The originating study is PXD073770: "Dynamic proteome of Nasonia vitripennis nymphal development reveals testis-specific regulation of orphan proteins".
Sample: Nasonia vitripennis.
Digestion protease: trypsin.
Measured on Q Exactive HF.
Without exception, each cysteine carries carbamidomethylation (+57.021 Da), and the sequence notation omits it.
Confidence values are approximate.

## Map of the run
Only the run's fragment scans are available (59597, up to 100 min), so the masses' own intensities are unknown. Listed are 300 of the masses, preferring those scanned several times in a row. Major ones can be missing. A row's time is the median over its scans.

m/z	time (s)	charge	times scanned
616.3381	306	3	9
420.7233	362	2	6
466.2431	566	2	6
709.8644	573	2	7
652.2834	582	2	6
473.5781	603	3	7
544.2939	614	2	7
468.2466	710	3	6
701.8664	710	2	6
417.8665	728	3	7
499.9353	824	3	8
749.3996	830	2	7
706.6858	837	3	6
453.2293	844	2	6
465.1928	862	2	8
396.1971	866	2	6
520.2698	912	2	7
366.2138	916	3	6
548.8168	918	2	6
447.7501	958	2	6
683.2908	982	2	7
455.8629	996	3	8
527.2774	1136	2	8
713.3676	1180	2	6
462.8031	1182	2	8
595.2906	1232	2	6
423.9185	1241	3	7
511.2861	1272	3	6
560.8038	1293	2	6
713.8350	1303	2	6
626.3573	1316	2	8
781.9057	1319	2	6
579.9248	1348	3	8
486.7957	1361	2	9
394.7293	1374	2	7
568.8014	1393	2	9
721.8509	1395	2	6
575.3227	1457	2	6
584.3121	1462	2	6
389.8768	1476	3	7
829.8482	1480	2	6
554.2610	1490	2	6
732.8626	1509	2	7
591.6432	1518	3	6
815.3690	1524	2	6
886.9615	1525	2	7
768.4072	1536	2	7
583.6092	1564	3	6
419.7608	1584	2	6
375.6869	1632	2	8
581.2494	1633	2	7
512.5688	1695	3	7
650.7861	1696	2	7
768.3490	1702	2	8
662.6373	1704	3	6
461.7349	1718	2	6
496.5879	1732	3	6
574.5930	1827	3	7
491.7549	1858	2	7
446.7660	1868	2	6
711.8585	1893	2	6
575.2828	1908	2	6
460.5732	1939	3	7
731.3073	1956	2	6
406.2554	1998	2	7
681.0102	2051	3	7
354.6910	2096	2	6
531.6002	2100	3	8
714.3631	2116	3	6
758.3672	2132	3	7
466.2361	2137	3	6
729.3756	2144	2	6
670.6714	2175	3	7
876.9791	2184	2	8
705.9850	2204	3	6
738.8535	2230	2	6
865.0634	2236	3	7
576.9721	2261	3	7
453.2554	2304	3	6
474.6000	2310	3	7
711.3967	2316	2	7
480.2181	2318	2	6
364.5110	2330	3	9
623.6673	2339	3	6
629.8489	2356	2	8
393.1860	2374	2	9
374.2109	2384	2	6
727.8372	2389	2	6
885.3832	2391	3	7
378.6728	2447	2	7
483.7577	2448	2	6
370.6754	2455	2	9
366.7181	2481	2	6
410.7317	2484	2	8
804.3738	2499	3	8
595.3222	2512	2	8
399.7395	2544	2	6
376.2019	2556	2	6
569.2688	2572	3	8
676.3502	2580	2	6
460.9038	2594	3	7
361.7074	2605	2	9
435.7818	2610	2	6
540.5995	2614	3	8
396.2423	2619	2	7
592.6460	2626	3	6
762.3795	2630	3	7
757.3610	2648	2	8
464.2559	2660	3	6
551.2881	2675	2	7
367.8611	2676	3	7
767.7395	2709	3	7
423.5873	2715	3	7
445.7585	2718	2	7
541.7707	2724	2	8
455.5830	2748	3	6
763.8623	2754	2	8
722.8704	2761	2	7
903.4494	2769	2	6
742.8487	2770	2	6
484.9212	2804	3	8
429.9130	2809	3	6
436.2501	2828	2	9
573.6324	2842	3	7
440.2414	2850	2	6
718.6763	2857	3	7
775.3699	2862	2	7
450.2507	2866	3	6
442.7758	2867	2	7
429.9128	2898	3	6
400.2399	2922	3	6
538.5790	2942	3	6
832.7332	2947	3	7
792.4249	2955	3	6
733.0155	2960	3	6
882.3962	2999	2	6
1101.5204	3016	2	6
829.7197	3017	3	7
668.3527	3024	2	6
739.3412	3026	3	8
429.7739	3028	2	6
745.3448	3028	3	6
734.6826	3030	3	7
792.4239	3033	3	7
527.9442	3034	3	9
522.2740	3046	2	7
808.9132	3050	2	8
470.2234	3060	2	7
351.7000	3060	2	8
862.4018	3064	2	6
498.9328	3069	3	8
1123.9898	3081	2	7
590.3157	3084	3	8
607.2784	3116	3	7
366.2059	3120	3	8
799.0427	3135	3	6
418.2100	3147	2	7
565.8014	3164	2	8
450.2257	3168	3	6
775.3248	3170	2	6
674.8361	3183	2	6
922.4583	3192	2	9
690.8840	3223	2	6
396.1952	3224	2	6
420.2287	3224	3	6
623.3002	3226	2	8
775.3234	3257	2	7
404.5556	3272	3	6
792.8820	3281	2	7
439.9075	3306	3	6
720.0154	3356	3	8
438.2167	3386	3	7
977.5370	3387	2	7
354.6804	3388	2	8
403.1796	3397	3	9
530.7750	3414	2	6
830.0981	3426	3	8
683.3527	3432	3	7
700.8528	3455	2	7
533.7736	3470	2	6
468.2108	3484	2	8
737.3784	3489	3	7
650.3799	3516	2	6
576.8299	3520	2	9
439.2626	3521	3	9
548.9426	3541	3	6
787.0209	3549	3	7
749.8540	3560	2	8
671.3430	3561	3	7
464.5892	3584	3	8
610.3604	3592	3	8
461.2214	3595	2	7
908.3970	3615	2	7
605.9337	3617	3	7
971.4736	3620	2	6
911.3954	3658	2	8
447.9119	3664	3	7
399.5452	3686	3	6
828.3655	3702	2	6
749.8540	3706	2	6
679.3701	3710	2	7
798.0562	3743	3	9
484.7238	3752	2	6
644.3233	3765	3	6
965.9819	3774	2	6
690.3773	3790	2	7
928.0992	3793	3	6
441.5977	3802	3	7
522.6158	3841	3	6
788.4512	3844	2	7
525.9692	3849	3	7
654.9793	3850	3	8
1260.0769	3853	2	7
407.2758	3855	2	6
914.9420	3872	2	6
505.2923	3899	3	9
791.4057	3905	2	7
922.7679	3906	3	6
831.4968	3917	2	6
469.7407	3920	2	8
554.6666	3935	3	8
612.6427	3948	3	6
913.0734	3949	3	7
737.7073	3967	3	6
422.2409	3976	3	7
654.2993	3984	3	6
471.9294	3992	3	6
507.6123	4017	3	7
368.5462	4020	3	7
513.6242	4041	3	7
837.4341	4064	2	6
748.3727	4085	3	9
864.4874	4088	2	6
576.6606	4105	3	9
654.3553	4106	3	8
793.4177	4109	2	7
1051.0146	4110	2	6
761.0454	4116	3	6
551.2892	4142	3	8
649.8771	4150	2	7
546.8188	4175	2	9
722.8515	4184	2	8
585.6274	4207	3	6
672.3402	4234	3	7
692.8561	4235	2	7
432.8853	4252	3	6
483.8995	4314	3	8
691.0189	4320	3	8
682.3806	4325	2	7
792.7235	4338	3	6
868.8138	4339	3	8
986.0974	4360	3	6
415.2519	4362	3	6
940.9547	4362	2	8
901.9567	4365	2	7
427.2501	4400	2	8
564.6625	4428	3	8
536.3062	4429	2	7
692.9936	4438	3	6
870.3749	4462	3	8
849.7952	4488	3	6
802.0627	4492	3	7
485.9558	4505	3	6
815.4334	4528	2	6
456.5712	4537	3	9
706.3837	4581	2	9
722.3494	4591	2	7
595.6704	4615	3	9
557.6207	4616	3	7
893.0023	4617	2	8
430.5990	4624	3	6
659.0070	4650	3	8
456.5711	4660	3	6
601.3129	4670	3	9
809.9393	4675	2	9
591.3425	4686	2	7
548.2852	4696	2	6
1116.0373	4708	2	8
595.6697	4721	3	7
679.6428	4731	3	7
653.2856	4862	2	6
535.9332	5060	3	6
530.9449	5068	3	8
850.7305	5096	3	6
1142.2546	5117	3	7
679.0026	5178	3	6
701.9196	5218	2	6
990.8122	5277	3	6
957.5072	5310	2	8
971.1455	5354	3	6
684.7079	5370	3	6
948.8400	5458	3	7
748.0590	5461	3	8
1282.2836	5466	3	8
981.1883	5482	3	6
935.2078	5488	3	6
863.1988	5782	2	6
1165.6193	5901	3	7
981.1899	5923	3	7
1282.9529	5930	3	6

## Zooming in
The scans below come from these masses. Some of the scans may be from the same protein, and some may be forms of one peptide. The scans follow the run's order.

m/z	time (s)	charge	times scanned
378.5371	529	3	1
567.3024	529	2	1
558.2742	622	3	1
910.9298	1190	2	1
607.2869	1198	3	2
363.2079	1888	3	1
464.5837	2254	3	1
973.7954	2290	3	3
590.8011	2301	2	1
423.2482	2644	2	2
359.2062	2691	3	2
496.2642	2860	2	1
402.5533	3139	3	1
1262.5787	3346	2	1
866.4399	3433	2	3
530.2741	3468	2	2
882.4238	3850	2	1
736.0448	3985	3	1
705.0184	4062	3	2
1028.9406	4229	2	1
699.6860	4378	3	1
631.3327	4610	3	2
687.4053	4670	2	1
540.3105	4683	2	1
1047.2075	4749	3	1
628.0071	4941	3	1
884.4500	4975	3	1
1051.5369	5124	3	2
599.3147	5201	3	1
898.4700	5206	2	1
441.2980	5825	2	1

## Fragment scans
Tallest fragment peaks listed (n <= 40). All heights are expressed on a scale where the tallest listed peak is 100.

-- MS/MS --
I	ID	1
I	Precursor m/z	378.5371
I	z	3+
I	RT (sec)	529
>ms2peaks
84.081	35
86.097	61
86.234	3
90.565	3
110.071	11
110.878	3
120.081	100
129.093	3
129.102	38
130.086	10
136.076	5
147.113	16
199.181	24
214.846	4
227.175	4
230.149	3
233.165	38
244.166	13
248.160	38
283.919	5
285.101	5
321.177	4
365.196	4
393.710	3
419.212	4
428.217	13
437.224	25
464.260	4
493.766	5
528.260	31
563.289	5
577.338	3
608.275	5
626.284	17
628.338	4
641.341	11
Proposed peptides:
#1 FLSGTHKDTK: 0.99
From: Transcription elongation factor (100115830, A0A7M7LLC7)
Peak assignments: y1 147.113 | y2 248.160 | y5 628.338 | y6²⁺ 365.196 | y7²⁺ 393.710 | y8²⁺ 437.224 | y9²⁺ 493.766 | y1-H2O 129.102 | y1-NH3 130.086 | y2-H2O 230.149 | y8-H2O²⁺ 428.217 | a2 233.165 | imm. K-NH3 84.081 | imm. L/I 86.097 | imm. H 110.071 | imm. F 120.081

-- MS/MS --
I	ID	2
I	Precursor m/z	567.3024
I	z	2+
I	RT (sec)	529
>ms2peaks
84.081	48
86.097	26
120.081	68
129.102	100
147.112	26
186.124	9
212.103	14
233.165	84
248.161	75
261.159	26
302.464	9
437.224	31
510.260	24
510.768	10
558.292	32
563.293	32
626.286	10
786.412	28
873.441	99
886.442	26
The same neutral mass as scan 1, at another charge and at about the same time. The peaks in common include that scan's y1, y2 and y8²⁺.
Proposed peptides:
#1 FLSGTHKDTK: 0.90
From: Transcription elongation factor (100115830, A0A7M7LLC7)
Peak assignments: y1 147.112 | y2 248.161 | y7 786.412 | y8 873.441 | y8²⁺ 437.224 | b2 261.159 | b8 886.442 | y1-H2O 129.102 | a2 233.165 | precursor-H2O²⁺ 558.292 | imm. K-NH3 84.081 | imm. L/I 86.097 | imm. F 120.081

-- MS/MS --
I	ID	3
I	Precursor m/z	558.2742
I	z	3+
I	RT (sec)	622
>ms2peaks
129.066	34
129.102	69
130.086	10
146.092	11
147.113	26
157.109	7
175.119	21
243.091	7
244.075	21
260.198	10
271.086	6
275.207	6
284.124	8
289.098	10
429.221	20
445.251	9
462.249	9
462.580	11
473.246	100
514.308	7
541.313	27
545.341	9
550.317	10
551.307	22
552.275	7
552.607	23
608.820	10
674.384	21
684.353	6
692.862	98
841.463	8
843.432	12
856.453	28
Proposed peptides: unassigned

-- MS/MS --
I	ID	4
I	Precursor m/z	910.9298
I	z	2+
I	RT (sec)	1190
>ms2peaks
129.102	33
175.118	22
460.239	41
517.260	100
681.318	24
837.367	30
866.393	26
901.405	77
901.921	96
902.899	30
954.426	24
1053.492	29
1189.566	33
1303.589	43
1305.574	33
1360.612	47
Proposed peptides:
#1 SSIEHERDVSYGPSEK at M+1: 0.90
From: Alpha/beta hydrolase fold-3 domain-containing protein (A0A7M7GFA3)
Peak assignments: y4 460.239 | y5 517.260 | b8 954.426 | b9 1053.492 | b11 1303.589 | b12 1360.612 | b15²⁺ 837.367 | y1-H2O 129.102

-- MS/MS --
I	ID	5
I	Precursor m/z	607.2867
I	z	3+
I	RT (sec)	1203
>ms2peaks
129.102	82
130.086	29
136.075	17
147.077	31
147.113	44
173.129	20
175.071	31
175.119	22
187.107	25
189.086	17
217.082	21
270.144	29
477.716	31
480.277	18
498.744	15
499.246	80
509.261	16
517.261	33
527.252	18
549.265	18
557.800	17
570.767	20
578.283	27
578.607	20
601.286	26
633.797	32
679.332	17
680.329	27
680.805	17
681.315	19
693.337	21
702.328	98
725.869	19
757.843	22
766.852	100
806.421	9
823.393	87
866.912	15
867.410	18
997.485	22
Proposed peptides:
#1 SSIEHERDVSYGPSEK: 0.99
From: Alpha/beta hydrolase fold-3 domain-containing protein (A0A7M7GFA3)
Peak assignments: y1 147.113 | y5 517.261 | y6 680.329 | y11²⁺ 633.797 | y12²⁺ 702.328 | y13²⁺ 766.852 | y14²⁺ 823.393 | y14³⁺ 549.265 | y15²⁺ 866.912 | b2 175.071 | b8²⁺ 477.716 | b9²⁺ 527.252 | b10²⁺ 570.767 | b12²⁺ 680.805 | y1-H2O 129.102 | y1-NH3 130.086 | y5-H2O 499.246 | y13-H2O²⁺ 757.843 | b3-H2O 270.144 | a2 147.077 | precursor-H2O³⁺ 601.286 | int(VS) 187.107 | int(SE-CO) 189.086 | int(SE) 217.082 | imm. Y 136.075 | y15²⁺ M+1 867.410

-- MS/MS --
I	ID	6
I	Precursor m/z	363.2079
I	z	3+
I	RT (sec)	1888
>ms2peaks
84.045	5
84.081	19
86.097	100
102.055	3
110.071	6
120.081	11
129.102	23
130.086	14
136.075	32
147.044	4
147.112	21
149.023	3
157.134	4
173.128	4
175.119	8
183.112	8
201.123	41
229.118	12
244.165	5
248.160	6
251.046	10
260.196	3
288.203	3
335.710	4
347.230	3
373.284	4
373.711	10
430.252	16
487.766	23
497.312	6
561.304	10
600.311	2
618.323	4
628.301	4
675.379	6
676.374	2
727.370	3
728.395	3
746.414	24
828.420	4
Proposed peptides:
#1 IDIAGRDVTK: 0.99
From: Uncharacterized protein (A0A7M7QCR8)
Peak assignments: y1 147.112 | y2 248.160 | y3 347.230 | y6 675.379 | y7 746.414 | y7²⁺ 373.711 | y8²⁺ 430.252 | y9²⁺ 487.766 | b2 229.118 | y1-H2O 129.102 | y1-NH3 130.086 | a2 201.123 | imm. K-NH3 84.081 | imm. L/I 86.097

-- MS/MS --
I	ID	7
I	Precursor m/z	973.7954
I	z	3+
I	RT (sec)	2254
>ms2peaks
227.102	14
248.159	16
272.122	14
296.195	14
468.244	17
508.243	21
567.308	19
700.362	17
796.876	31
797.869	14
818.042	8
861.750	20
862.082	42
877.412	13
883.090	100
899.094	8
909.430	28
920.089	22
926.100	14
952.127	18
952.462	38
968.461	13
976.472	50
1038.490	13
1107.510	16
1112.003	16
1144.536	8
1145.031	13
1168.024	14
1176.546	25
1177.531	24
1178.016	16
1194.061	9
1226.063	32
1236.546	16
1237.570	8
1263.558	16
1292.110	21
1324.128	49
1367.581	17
Proposed peptides: no reliable match
Some peaks fit a peptide that may have been co-isolated: AAEPVVEM[Oxidation]KPEEPKMEMPQKDEMTK (3+), giving y2 248.159 | b3 272.122 | b5 468.244 | y4 508.243 | y8 976.472 | y9 1107.510

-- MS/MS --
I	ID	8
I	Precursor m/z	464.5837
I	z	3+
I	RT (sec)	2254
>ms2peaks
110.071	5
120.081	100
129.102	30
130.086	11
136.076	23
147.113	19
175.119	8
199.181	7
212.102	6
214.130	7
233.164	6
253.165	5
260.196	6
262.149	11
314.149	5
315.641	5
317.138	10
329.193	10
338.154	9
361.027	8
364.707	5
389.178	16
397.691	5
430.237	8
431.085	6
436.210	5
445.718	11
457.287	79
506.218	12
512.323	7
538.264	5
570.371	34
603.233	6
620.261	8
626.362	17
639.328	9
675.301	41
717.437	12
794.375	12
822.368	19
Proposed peptides:
#1 CRFPNFIGRPK: 0.99
From: Uncharacterized protein (A0A7M7QCR8)
Peak assignments: y1 147.113 | y4 457.287 | y5 570.371 | y6 717.437 | b2 317.138 | b5 675.301 | b5²⁺ 338.154 | b6 822.368 | y1-H2O 129.102 | y1-NH3 130.086 | a3 436.210 | a6 794.375 | int(PN) 212.102 | int(GR) 214.130 | imm. F 120.081

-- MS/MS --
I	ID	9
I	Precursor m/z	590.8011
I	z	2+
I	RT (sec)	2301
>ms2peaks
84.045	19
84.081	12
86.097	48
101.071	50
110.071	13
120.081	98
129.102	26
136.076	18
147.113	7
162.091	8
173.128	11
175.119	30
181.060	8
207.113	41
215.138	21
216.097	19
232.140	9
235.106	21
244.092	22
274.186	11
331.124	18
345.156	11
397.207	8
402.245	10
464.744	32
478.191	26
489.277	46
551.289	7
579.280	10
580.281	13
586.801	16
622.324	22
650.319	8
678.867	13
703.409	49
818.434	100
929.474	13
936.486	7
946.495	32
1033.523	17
Proposed peptides:
#1 FSQDITSQVR: 0.99
From: Alpha/beta hydrolase fold-3 domain-containing protein (A0A7M7GFA3)
Peak assignments: y1 175.119 | y2 274.186 | y3 402.245 | y4 489.277 | y6 703.409 | y7 818.434 | y8 946.495 | y9 1033.523 | b2 235.106 | b4 478.191 | y8-NH3 929.474 | y8-H2O²⁺ 464.744 | b3-H2O 345.156 | a2 207.113 | int(IT) 215.138 | int(SQ) 216.097 | int(QD) 244.092 | int(SQD) 331.124 | imm. Q-NH3 84.045 | imm. L/I 86.097 | imm. Q 101.071 | imm. F 120.081

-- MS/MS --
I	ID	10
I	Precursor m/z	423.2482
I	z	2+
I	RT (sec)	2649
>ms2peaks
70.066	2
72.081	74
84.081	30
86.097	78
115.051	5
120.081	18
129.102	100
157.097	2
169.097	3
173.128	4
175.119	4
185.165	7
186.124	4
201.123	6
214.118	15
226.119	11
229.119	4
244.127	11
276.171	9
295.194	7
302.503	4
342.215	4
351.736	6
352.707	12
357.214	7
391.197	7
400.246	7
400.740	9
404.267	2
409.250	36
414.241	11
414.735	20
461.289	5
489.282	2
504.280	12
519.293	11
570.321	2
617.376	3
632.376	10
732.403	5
Proposed peptides:
#1 KTPSRTR: 0.40
From: Caveolin (A0A7M7TAF8), if the peptide is right
Peak assignments: y1 175.119 | y2 276.171 | y4 519.293 | b4 414.241 | precursor-NH3²⁺ 414.735 | imm. P 70.066 | imm. K-NH3 84.081

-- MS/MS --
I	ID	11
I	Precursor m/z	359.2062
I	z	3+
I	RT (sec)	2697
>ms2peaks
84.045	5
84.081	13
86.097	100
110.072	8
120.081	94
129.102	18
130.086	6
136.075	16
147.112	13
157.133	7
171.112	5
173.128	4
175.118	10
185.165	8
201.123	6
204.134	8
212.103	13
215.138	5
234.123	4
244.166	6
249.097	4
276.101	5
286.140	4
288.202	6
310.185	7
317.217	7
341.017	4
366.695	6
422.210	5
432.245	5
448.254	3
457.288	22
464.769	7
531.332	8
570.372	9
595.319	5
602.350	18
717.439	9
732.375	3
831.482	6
Against scan 8, the neutral mass is about 316.13 Da lighter. The peaks in common include that scan's y1, y4, y5 and y6.
Proposed peptides:
#1 FPNFIGRPK: 0.99
From: Uncharacterized protein (A0A7M7QCR8)
Peak assignments: y1 147.112 | y2 244.166 | y4 457.288 | y5 570.372 | y6 717.439 | y7 831.482 | y8²⁺ 464.769 | y8³⁺ 310.185 | y1-H2O 129.102 | y1-NH3 130.086 | int(IG) 171.112 | int(PN) 212.103 | imm. K-NH3 84.081 | imm. L/I 86.097 | imm. F 120.081

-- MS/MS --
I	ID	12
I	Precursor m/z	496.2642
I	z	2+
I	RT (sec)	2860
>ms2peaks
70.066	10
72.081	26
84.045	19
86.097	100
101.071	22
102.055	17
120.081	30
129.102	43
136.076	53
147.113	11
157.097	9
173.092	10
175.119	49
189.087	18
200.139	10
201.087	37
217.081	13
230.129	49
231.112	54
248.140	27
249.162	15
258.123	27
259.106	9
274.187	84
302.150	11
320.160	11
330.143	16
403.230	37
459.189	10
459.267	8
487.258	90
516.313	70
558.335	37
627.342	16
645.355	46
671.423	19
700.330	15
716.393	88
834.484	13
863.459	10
Proposed peptides:
#1 QFAELEVR: 0.99
From: Uncharacterized protein (100115743, A0A7M7LIW5)
Peak assignments: y1 175.119 | y2 274.187 | y3 403.230 | y4 516.313 | y5 645.355 | y6 716.393 | y7 863.459 | y5-H2O 627.342 | b2-H2O 258.123 | b2-NH3 259.106 | b3-NH3 330.143 | b4-NH3 459.189 | b6-H2O 700.330 | a1 101.071 | a2 248.140 | precursor-H2O²⁺ 487.258 | int(AE-CO) 173.092 | int(AE) 201.087 | imm. V 72.081 | imm. E-H2O 84.045 | imm. L/I 86.097 | imm. E 102.055 | imm. F 120.081
Probable second peptide in the scan: GVYIVNVAR (2+), giving b2 157.097 | b3 320.160 | y4 459.267 | y5 558.335 | y6 671.423 | y7 834.484

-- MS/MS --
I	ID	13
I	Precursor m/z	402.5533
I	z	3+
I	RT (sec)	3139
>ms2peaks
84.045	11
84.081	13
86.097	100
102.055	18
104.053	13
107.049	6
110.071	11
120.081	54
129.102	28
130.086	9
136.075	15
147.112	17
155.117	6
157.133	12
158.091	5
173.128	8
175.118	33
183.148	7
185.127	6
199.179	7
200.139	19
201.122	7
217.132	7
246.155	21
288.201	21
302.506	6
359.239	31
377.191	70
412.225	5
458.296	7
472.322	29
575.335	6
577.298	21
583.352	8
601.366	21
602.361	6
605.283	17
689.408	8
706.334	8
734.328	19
Proposed peptides:
#1 RYGPMELLAR: 0.99
From: Alpha/beta hydrolase fold-3 domain-containing protein (A0A7M7GFA3)
Peak assignments: y1 175.118 | y2 246.155 | y3 359.239 | y4 472.322 | y5 601.366 | b3 377.191 | b5 605.283 | b6 734.328 | y1-NH3 158.091 | y5-H2O 583.352 | a6 706.334 | int(LA-CO) 157.133 | int(LA) 185.127 | imm. E-H2O 84.045 | imm. L/I 86.097 | imm. E 102.055 | imm. M 104.053 | imm. Y 136.075

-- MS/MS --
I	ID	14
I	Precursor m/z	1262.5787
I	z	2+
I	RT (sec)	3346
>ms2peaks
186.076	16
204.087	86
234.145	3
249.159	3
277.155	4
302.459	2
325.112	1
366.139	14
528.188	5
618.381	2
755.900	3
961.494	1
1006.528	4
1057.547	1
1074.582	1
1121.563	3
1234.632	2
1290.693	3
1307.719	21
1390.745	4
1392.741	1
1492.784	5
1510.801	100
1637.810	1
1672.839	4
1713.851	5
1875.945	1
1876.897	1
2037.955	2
Proposed peptides:
#1 YLIDAN[Glycan:HexNAc2Hex5]GTLISK: 0.90
From: Uncharacterized protein (100115743, A0A7M7LIW5)
Peak assignments: y2 234.145 | y6 618.381 | b2 277.155 | b9 961.494 | b10 1074.582 | b10-NH3 1057.547 | a2 249.159 | oxonium HexNAc-H2O 186.076 | oxonium HexNAc 204.087 | oxonium HexHexNAc 366.139 | oxonium Hex2HexNAc 528.188 | Y1²⁺ 755.900 | Y0 1307.719 | Y1 1510.801 | Y3 1875.945

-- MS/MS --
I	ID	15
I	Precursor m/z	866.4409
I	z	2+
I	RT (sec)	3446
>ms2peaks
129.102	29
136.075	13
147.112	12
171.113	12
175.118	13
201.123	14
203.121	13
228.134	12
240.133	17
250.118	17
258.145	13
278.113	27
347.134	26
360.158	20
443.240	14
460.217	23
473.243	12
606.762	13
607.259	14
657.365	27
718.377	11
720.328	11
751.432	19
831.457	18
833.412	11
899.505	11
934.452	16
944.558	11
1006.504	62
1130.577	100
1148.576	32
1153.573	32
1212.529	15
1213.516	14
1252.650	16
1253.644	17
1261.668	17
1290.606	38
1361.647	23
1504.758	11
Proposed peptides:
#1 AVSLACPVTLNTDQSR: 0.99
From: Uncharacterized protein (100115743, A0A7M7LIW5)
Peak assignments: y1 175.118 | y6 720.328 | y7 833.412 | y8 934.452 | y10 1130.577 | y11 1290.606 | y12 1361.647 | b2 171.113 | b3 258.145 | b3-H2O 240.133

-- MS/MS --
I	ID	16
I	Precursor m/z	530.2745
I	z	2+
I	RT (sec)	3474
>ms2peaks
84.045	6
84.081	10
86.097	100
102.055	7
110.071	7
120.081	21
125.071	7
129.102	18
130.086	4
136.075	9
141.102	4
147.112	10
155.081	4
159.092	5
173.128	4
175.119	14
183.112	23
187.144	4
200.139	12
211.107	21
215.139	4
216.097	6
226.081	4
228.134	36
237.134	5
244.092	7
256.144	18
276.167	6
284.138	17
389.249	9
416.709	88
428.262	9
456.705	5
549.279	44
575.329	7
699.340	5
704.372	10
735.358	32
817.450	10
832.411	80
Proposed peptides:
#1 LNPWCITR: 0.99
From: Uncharacterized protein (100115743, A0A7M7LIW5)
Peak assignments: y1 175.119 | y2 276.167 | y3 389.249 | y4 549.279 | y5 735.358 | y6 832.411 | y6²⁺ 416.709 | b2 228.134 | b2-NH3 211.107 | a2 200.139 | int(IT-CO) 187.144 | int(IT) 215.139 | int(PW-CO) 256.144 | int(PW) 284.138 | imm. L/I 86.097 | imm. W 159.092

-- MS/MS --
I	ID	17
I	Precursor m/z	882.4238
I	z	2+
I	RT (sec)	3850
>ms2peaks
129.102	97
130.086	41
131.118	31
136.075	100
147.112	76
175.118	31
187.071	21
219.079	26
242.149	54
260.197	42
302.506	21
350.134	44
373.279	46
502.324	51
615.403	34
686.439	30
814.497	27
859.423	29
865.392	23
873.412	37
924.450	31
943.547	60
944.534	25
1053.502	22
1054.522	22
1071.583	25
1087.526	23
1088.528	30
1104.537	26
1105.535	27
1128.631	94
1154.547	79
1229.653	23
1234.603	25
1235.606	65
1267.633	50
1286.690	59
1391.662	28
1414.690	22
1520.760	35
Proposed peptides:
#1 MSSGDGTGQEQALELLK: 0.99
From: Transcription elongation factor (100115830, A0A7M7LLC7)
Peak assignments: y1 147.112 | y2 260.197 | y3 373.279 | y4 502.324 | y5 615.403 | y6 686.439 | y7 814.497 | y8 943.547 | y10 1128.631 | y11 1229.653 | y12 1286.690 | b2 219.079 | y1-H2O 129.102 | y1-NH3 130.086 | precursor-H2O²⁺ 873.412

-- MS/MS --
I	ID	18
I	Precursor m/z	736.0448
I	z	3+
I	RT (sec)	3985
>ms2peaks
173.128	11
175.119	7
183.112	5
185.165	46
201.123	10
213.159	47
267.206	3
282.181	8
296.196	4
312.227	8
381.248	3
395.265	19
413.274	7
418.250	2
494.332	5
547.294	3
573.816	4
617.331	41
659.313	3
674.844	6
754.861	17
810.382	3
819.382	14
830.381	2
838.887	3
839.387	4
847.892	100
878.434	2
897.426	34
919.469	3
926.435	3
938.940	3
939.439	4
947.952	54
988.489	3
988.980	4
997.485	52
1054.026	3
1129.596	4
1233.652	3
Proposed peptides:
#1 VIVTVGECDSPIFIEESRR: 0.99
From: Alpha/beta hydrolase fold-3 domain-containing protein (A0A7M7GFA3)
Peak assignments: y1 175.119 | y3 418.250 | y4 547.294 | y9²⁺ 573.816 | y10 1233.652 | y10²⁺ 617.331 | y11²⁺ 674.844 | y12²⁺ 754.861 | y13²⁺ 819.382 | y14²⁺ 847.892 | y15²⁺ 897.426 | y16²⁺ 947.952 | y17²⁺ 997.485 | y18²⁺ 1054.026 | b2 213.159 | b3 312.227 | b4 413.274 | y5-NH3 659.313 | y7-NH3 919.469 | y9-NH3 1129.596 | y13-H2O²⁺ 810.382 | y14-H2O²⁺ 838.887 | y14-NH3²⁺ 839.387 | y16-H2O²⁺ 938.940 | y16-NH3²⁺ 939.439 | y17-NH3²⁺ 988.980 | b4-H2O 395.265 | b5-H2O 494.332 | a2 185.165 | int(VT-CO) 173.128 | int(VT-H2O) 183.112 | int(VT) 201.123

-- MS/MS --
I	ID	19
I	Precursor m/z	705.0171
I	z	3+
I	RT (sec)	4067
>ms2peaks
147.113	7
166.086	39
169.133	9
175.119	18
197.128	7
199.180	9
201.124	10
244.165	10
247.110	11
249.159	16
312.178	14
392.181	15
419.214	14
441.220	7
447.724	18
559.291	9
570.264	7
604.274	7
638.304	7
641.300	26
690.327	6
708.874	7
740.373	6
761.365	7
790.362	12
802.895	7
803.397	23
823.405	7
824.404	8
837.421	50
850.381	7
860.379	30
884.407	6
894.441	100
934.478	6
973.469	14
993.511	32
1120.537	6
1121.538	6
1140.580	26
Proposed peptides:
#1 VM[Oxidation]AGALEGDIFVGPVAEEHR: 0.99
From: Uncharacterized protein (A0A7M7QCR8)
Peak assignments: y1 175.119 | y2 312.178 | y3 441.220 | y4 570.264 | y5 641.300 | y6 740.373 | y7 837.421 | y7²⁺ 419.214 | y8 894.441 | y8²⁺ 447.724 | y9 993.511 | y10 1140.580 | b2 247.110 | b6 559.291 | b9 860.379 | b10 973.469 | b11 1120.537 | int(PV-CO) 169.133 | int(PV) 197.128 | b11 M+1 1121.538

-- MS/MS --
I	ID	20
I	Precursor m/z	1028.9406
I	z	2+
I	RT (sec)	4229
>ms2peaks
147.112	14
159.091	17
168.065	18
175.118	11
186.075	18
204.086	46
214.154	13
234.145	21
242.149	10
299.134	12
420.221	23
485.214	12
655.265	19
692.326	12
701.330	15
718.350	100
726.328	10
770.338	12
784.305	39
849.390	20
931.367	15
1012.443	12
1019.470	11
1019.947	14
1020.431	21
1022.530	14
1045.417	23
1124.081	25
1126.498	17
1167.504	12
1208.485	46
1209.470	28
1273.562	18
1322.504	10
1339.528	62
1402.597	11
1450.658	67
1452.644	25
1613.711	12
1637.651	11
Proposed peptides:
#1 [Acetyl]-SVSSDHEFNYMPSNWSK: 0.99
From: Alpha/beta hydrolase fold-3 domain-containing protein (A0A7M7GFA3)
Peak assignments: y1 147.112 | y2 234.145 | y3 420.221 | y6 718.350 | y7 849.390 | y8 1012.443 | y9 1126.498 | y10 1273.562 | y11 1402.597 | y12²⁺ 770.338 | b6 655.265 | b7 784.305 | b8 931.367 | b9 1045.417 | b10 1208.485 | b11 1339.528 | b14 1637.651 | y6-NH3 701.330 | b11-NH3 1322.504 | precursor-H2O²⁺ 1019.947 | precursor-NH3²⁺ 1020.431 | int(PSN) 299.134 | int(PSNW) 485.214 | imm. W 159.091

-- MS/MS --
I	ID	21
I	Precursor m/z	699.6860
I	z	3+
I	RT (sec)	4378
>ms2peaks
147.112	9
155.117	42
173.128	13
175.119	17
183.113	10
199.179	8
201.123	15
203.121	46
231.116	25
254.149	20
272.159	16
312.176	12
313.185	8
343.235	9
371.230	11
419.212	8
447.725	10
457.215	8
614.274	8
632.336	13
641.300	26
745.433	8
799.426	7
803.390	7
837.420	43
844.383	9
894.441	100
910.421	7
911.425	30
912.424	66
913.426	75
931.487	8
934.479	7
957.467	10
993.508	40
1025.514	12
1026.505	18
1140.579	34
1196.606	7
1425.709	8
Against scan 19, this peptide measures about 15.99 Da lighter. The peaks in common include scan 19's y2, y5, y7, y7²⁺, y8, y8²⁺, y9 and y10. Moved by the same mass: that scan's b2 to 231.116, b9 to 844.383, b10 to 957.467.
Proposed peptides:
#1 VMAGALEGDIFVGPVAEEHR: 0.99
From: Uncharacterized protein (A0A7M7QCR8)
Peak assignments: y1 175.119 | y2 312.176 | y5 641.300 | y7 837.420 | y7²⁺ 419.212 | y8 894.441 | y8²⁺ 447.725 | y9 993.508 | y10 1140.579 | y13 1425.709 | b2 231.116 | b9 844.383 | b10 957.467 | a2 203.121 | int(VGP) 254.149 | int(AGAL) 313.185

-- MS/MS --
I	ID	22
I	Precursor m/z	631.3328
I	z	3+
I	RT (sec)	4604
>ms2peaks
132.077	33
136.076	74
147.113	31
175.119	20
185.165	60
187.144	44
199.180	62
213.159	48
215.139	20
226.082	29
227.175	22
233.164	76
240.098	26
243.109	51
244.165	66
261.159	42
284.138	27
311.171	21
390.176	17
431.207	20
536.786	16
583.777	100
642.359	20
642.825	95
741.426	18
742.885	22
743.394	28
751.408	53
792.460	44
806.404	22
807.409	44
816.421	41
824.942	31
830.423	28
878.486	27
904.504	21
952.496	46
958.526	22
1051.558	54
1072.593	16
Proposed peptides:
#1 FLFSLPDGHHVEIGPAR: 0.99
From: Uncharacterized protein (A0A7M7QCR8)
Peak assignments: y1 175.119 | y6 642.359 | y7 741.426 | y8 878.486 | y10²⁺ 536.786 | y12²⁺ 642.825 | y14²⁺ 742.885 | y15²⁺ 816.421 | b2 261.159 | y15-H2O²⁺ 807.409 | a2 233.164

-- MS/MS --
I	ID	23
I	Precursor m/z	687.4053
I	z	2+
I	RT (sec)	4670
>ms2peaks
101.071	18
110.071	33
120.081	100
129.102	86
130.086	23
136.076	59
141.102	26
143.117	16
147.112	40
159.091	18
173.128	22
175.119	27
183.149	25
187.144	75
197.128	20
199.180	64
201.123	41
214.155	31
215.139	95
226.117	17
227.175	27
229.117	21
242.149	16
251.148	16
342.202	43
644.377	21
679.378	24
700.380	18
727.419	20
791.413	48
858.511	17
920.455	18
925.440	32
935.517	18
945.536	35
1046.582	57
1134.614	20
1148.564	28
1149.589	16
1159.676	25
Proposed peptides:
#1 TLITSTIIENIR: 0.99
From: NADPH-dependent diflavin oxidoreductase 1 (A0A7M7TAC2)
Peak assignments: y1 175.119 | y5 644.377 | y7 858.511 | y8 945.536 | y9 1046.582 | y10 1159.676 | b2 215.139 | b2-H2O 197.128 | a2 187.144
Probable second peptide in the scan: LLDIEPM[Oxidation]MGVLK (2+), giving y1 147.112 | b2 227.175 | b3 342.202 | y7 791.413 | y8 920.455 | y10 1148.564

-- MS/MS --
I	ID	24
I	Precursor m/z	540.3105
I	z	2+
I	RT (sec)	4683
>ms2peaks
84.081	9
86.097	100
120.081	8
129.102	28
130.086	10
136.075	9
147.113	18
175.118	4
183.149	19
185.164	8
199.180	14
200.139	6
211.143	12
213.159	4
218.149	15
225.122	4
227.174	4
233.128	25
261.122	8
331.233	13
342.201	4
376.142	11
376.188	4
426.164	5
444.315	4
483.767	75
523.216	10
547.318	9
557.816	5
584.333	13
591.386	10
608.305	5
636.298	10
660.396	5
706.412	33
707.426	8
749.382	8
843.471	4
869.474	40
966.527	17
Proposed peptides:
#1 LPYDFILAK: 0.99
From: Uncharacterized protein (100115743, A0A7M7LIW5)
Peak assignments: y1 147.113 | y2 218.149 | y3 331.233 | y4 444.315 | y5 591.386 | y6 706.412 | y7 869.474 | y8 966.527 | y8²⁺ 483.767 | b2 211.143 | b5 636.298 | b6 749.382 | y1-H2O 129.102 | y1-NH3 130.086 | y2-H2O 200.139 | a2 183.149 | a5 608.305 | int(IL-CO) 199.180 | int(IL) 227.174 | int(PY-CO) 233.128 | int(PY) 261.122 | int(DFI) 376.188 | int(YDF) 426.164 | int(PYDF) 523.216 | imm. K-NH3 84.081 | imm. L/I 86.097 | imm. F 120.081 | imm. Y 136.075

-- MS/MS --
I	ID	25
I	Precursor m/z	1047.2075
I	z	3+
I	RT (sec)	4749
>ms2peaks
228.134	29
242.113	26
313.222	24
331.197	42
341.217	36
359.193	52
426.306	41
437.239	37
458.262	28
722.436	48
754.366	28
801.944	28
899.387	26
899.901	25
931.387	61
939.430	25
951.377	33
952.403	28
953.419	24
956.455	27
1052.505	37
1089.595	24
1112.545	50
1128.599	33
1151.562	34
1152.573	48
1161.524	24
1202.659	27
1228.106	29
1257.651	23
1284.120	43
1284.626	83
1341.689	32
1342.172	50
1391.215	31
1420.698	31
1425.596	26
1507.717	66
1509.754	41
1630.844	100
Proposed peptides:
#1 TTGVVLDSGDGVTHAVPIYEGFAMPHSIIR: 0.60
From: Uncharacterized protein (A0A7M7QCR8), if the peptide is right
Peak assignments: y6 722.436 | y10 1128.599 | y11 1257.651 | y12 1420.698 | y14 1630.844 | y25²⁺ 1341.689 | y26²⁺ 1391.215 | b4 359.193 | b5 458.262 | b16 1509.754 | b3-H2O 242.113 | a4 331.197

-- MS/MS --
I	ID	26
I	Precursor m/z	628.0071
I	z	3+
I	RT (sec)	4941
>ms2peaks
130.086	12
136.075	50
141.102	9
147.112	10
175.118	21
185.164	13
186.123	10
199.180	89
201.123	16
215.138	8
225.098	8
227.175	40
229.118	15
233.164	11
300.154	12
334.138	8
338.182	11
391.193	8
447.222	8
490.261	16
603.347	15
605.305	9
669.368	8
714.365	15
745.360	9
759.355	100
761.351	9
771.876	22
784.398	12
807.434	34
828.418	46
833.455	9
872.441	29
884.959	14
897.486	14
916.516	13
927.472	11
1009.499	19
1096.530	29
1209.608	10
Proposed peptides:
#1 ILLDAFLSHLPNCVNR: 0.99
From: Regulator of nonsense transcripts 2 (A0A7M7IN03)
Peak assignments: y1 175.118 | y6 759.355 | y7 872.441 | y8 1009.499 | y9 1096.530 | y10 1209.608 | y10²⁺ 605.305 | y12²⁺ 714.365 | y13²⁺ 771.876 | y14²⁺ 828.418 | y15²⁺ 884.959 | b2 227.175 | a2 199.180 | int(LS) 201.123 | int(SH) 225.098 | int(LD) 229.118 | int(LDA) 300.154 | int(DAF) 334.138 | int(LSH) 338.182 | int(LDAF) 447.222

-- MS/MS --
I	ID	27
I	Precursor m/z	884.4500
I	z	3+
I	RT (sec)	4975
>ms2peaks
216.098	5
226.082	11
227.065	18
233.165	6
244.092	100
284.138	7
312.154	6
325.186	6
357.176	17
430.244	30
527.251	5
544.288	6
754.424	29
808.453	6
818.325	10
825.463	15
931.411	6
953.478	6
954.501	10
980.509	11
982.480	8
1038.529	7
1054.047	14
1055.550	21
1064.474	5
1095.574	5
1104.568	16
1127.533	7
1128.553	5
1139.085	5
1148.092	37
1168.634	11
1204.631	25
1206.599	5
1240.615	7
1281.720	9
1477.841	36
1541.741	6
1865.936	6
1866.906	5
Proposed peptides:
#1 DQLSTFSEEHPVLLTEAPLNPWK: 0.99
From: Uncharacterized protein (A0A7M7QCR8)
Peak assignments: y3 430.244 | y4 544.288 | y6 754.424 | y7 825.463 | y8 954.501 | y9 1055.550 | y10 1168.634 | y11 1281.720 | y13 1477.841 | y17²⁺ 980.509 | y18²⁺ 1054.047 | y19²⁺ 1104.568 | y20²⁺ 1148.092 | y21²⁺ 1204.631 | b2 244.092 | b3 357.176 | y9-NH3 1038.529 | y20-H2O²⁺ 1139.085 | b2-H2O 226.082 | b2-NH3 227.065 | a2 216.098 | int(PW) 284.138 | int(PLN) 325.186

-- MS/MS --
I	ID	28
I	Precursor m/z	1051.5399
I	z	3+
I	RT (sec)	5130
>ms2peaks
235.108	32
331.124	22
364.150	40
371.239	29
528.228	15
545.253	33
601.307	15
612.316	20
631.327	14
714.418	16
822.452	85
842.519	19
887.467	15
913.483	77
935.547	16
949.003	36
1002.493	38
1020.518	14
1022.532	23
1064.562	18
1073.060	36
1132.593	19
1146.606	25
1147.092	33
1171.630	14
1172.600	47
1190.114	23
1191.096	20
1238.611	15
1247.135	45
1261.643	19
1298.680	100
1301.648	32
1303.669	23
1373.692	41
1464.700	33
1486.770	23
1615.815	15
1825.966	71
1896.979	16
Proposed peptides:
#1 LTSNEINSFTFAPLEISDDVDKTLEPVR at M+2: 0.99
From: Alpha/beta hydrolase fold-3 domain-containing protein (A0A7M7GFA3)
Peak assignments: y3 371.239 | y6 714.418 | y7 842.519 | y10 1171.630 | y12 1373.692 | y13 1486.770 | y14 1615.815 | y16 1825.966 | y16²⁺ 913.483 | y17 1896.979 | y17²⁺ 949.003 | y18²⁺ 1022.532 | y19²⁺ 1073.060 | y20²⁺ 1146.606 | y21²⁺ 1190.114 | y22²⁺ 1247.135 | y23²⁺ 1303.669 | b5 545.253 | y19-NH3²⁺ 1064.562 | y22-NH3²⁺ 1238.611 | b5-NH3 528.228 | int(SF) 235.108 | int(SNE) 331.124

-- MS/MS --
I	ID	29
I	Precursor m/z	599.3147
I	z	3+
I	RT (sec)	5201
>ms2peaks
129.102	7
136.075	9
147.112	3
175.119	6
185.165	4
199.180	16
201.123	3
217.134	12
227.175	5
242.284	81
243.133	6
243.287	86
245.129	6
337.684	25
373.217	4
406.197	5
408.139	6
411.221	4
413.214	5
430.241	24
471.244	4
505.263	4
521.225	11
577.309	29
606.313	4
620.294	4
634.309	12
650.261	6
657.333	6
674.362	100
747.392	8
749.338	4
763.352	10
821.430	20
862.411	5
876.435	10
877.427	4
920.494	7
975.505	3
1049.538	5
Proposed peptides:
#1 IIEDYLEVFPFGPTR: 0.99
From: Uncharacterized protein (100115743, A0A7M7LIW5)
Peak assignments: y1 175.119 | y3 373.217 | y4 430.241 | y5 577.309 | y6 674.362 | y6²⁺ 337.684 | y7 821.430 | y7²⁺ 411.221 | y8 920.494 | y9 1049.538 | b2 227.175 | b4 471.244 | b5 634.309 | b6 747.392 | b7 876.435 | b8 975.505 | y4-NH3 413.214 | y6-NH3 657.333 | a2 199.180 | a5 606.313 | int(FP-CO) 217.134 | int(IE) 243.133 | int(FP) 245.129 | int(YLE) 406.197 | int(EDY) 408.139 | int(YLEV) 505.263 | int(IEDY) 521.225 | imm. Y 136.075

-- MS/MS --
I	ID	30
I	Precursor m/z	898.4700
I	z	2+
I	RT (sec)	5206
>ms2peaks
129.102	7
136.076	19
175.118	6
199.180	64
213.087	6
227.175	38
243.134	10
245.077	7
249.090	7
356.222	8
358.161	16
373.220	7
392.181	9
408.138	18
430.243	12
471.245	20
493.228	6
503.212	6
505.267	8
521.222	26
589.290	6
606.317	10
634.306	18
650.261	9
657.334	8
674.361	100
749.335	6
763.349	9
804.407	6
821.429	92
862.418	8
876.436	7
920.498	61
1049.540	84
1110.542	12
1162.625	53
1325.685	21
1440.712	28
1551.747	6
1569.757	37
Same neutral mass as scan 29, at another charge and at about the same time. Recurring here: scan 29's b7, y1, y3, y4, y6, y7, y8 and y9.
Proposed peptides:
#1 IIEDYLEVFPFGPTR: 0.99
From: Uncharacterized protein (100115743, A0A7M7LIW5)
Peak assignments: y1 175.118 | y3 373.220 | y4 430.243 | y6 674.361 | y7 821.429 | y8 920.498 | y9 1049.540 | y10 1162.625 | y11 1325.685 | y12 1440.712 | y13 1569.757 | b2 227.175 | b3 356.222 | b4 471.245 | b5 634.306 | b7 876.436 | y6-NH3 657.334 | y7-NH3 804.407 | y13-H2O 1551.747 | a2 199.180 | a5 606.317 | int(IE) 243.134 | int(ED) 245.077 | int(IED) 358.161 | int(DYL) 392.181 | int(EDY) 408.138 | int(YLEV) 505.267 | int(IEDY) 521.222 | imm. Y 136.076

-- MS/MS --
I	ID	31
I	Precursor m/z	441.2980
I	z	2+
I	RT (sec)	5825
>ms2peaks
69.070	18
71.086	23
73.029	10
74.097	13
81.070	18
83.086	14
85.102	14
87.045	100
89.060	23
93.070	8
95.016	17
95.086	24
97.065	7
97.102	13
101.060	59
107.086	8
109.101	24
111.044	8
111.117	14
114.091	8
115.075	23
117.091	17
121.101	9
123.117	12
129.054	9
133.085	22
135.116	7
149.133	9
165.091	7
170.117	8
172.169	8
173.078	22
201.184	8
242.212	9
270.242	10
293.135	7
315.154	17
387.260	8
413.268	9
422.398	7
Proposed peptides: no reliable match

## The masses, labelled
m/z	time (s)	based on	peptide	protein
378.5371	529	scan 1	FLSGTHKDTK	Transcription elongation factor (A0A7M7LLC7)
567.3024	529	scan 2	FLSGTHKDTK	Transcription elongation factor (A0A7M7LLC7)
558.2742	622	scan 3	unknown	-
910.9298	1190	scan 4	SSIEHERDVSYGPSEK at M+1	Alpha/beta hydrolase fold-3 domain-containing protein (A0A7M7GFA3)
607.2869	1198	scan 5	SSIEHERDVSYGPSEK	Alpha/beta hydrolase fold-3 domain-containing protein (A0A7M7GFA3)
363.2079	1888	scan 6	IDIAGRDVTK	Uncharacterized protein (A0A7M7QCR8)
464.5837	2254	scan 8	CRFPNFIGRPK	Uncharacterized protein (A0A7M7QCR8)
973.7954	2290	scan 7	unknown	-
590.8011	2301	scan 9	FSQDITSQVR	Alpha/beta hydrolase fold-3 domain-containing protein (A0A7M7GFA3)
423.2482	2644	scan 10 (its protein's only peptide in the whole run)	KTPSRTR (only a guess)	Caveolin (A0A7M7TAF8), if the peptide is right (rests on one peptide)
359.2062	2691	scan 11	FPNFIGRPK	Uncharacterized protein (A0A7M7QCR8)
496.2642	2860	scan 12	QFAELEVR	Uncharacterized protein (A0A7M7LIW5)
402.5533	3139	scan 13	RYGPMELLAR	Alpha/beta hydrolase fold-3 domain-containing protein (A0A7M7GFA3)
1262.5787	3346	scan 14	YLIDAN[Glycan:HexNAc2Hex5]GTLISK	Uncharacterized protein (A0A7M7LIW5)
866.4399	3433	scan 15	AVSLACPVTLNTDQSR	Uncharacterized protein (A0A7M7LIW5)
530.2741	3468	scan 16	LNPWCITR	Uncharacterized protein (A0A7M7LIW5)
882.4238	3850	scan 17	MSSGDGTGQEQALELLK	Transcription elongation factor (A0A7M7LLC7)
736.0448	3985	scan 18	VIVTVGECDSPIFIEESRR	Alpha/beta hydrolase fold-3 domain-containing protein (A0A7M7GFA3)
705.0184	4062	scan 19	VM[Oxidation]AGALEGDIFVGPVAEEHR	Uncharacterized protein (A0A7M7QCR8)
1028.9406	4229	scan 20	[Acetyl]-SVSSDHEFNYMPSNWSK	Alpha/beta hydrolase fold-3 domain-containing protein (A0A7M7GFA3)
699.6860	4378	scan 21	VMAGALEGDIFVGPVAEEHR	Uncharacterized protein (A0A7M7QCR8)
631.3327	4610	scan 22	FLFSLPDGHHVEIGPAR	Uncharacterized protein (A0A7M7QCR8)
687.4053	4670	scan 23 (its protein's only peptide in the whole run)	TLITSTIIENIR	NADPH-dependent diflavin oxidoreductase 1 (A0A7M7TAC2) (rests on one peptide)
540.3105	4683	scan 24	LPYDFILAK	Uncharacterized protein (A0A7M7LIW5)
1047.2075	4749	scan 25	TTGVVLDSGDGVTHAVPIYEGFAMPHSIIR (uncertain)	Uncharacterized protein (A0A7M7QCR8), if the peptide is right
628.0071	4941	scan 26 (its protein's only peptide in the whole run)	ILLDAFLSHLPNCVNR	Regulator of nonsense transcripts 2 (A0A7M7IN03) (rests on one peptide)
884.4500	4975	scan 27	DQLSTFSEEHPVLLTEAPLNPWK	Uncharacterized protein (A0A7M7QCR8)
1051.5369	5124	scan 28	LTSNEINSFTFAPLEISDDVDKTLEPVR at M+2	Alpha/beta hydrolase fold-3 domain-containing protein (A0A7M7GFA3)
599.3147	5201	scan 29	IIEDYLEVFPFGPTR	Uncharacterized protein (A0A7M7LIW5)
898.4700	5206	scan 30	IIEDYLEVFPFGPTR	Uncharacterized protein (A0A7M7LIW5)
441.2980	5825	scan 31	unknown	-

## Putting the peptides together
- Scans 1, 2 and 17: 2 peptides of Transcription elongation factor (100115830, A0A7M7LLC7). These scans cover residues 17-33 and 80-89 of its 312 residues.
- Scans 4, 5, 9, 13, 18, 20 and 28: 6 peptides of Alpha/beta hydrolase fold-3 domain-containing protein (A0A7M7GFA3). These scans cover residues 2-28, 32-57, 203-230 and 234-252 of its 301 residues.
- Scans 6, 8, 11, 19, 21, 22 and 27: 6 peptides of Uncharacterized protein (A0A7M7QCR8). These scans cover residues 45-55, 59-78, 109-131, 195-204 and 251-267 of its 388 residues. Scan 25 may belong here too.
- Scans 12, 14, 15, 16, 24, 29 and 30: 6 peptides of Uncharacterized protein (100115743, A0A7M7LIW5). These scans cover residues 78-108, 148-156, 182-201 and 393-400 of its 413 residues.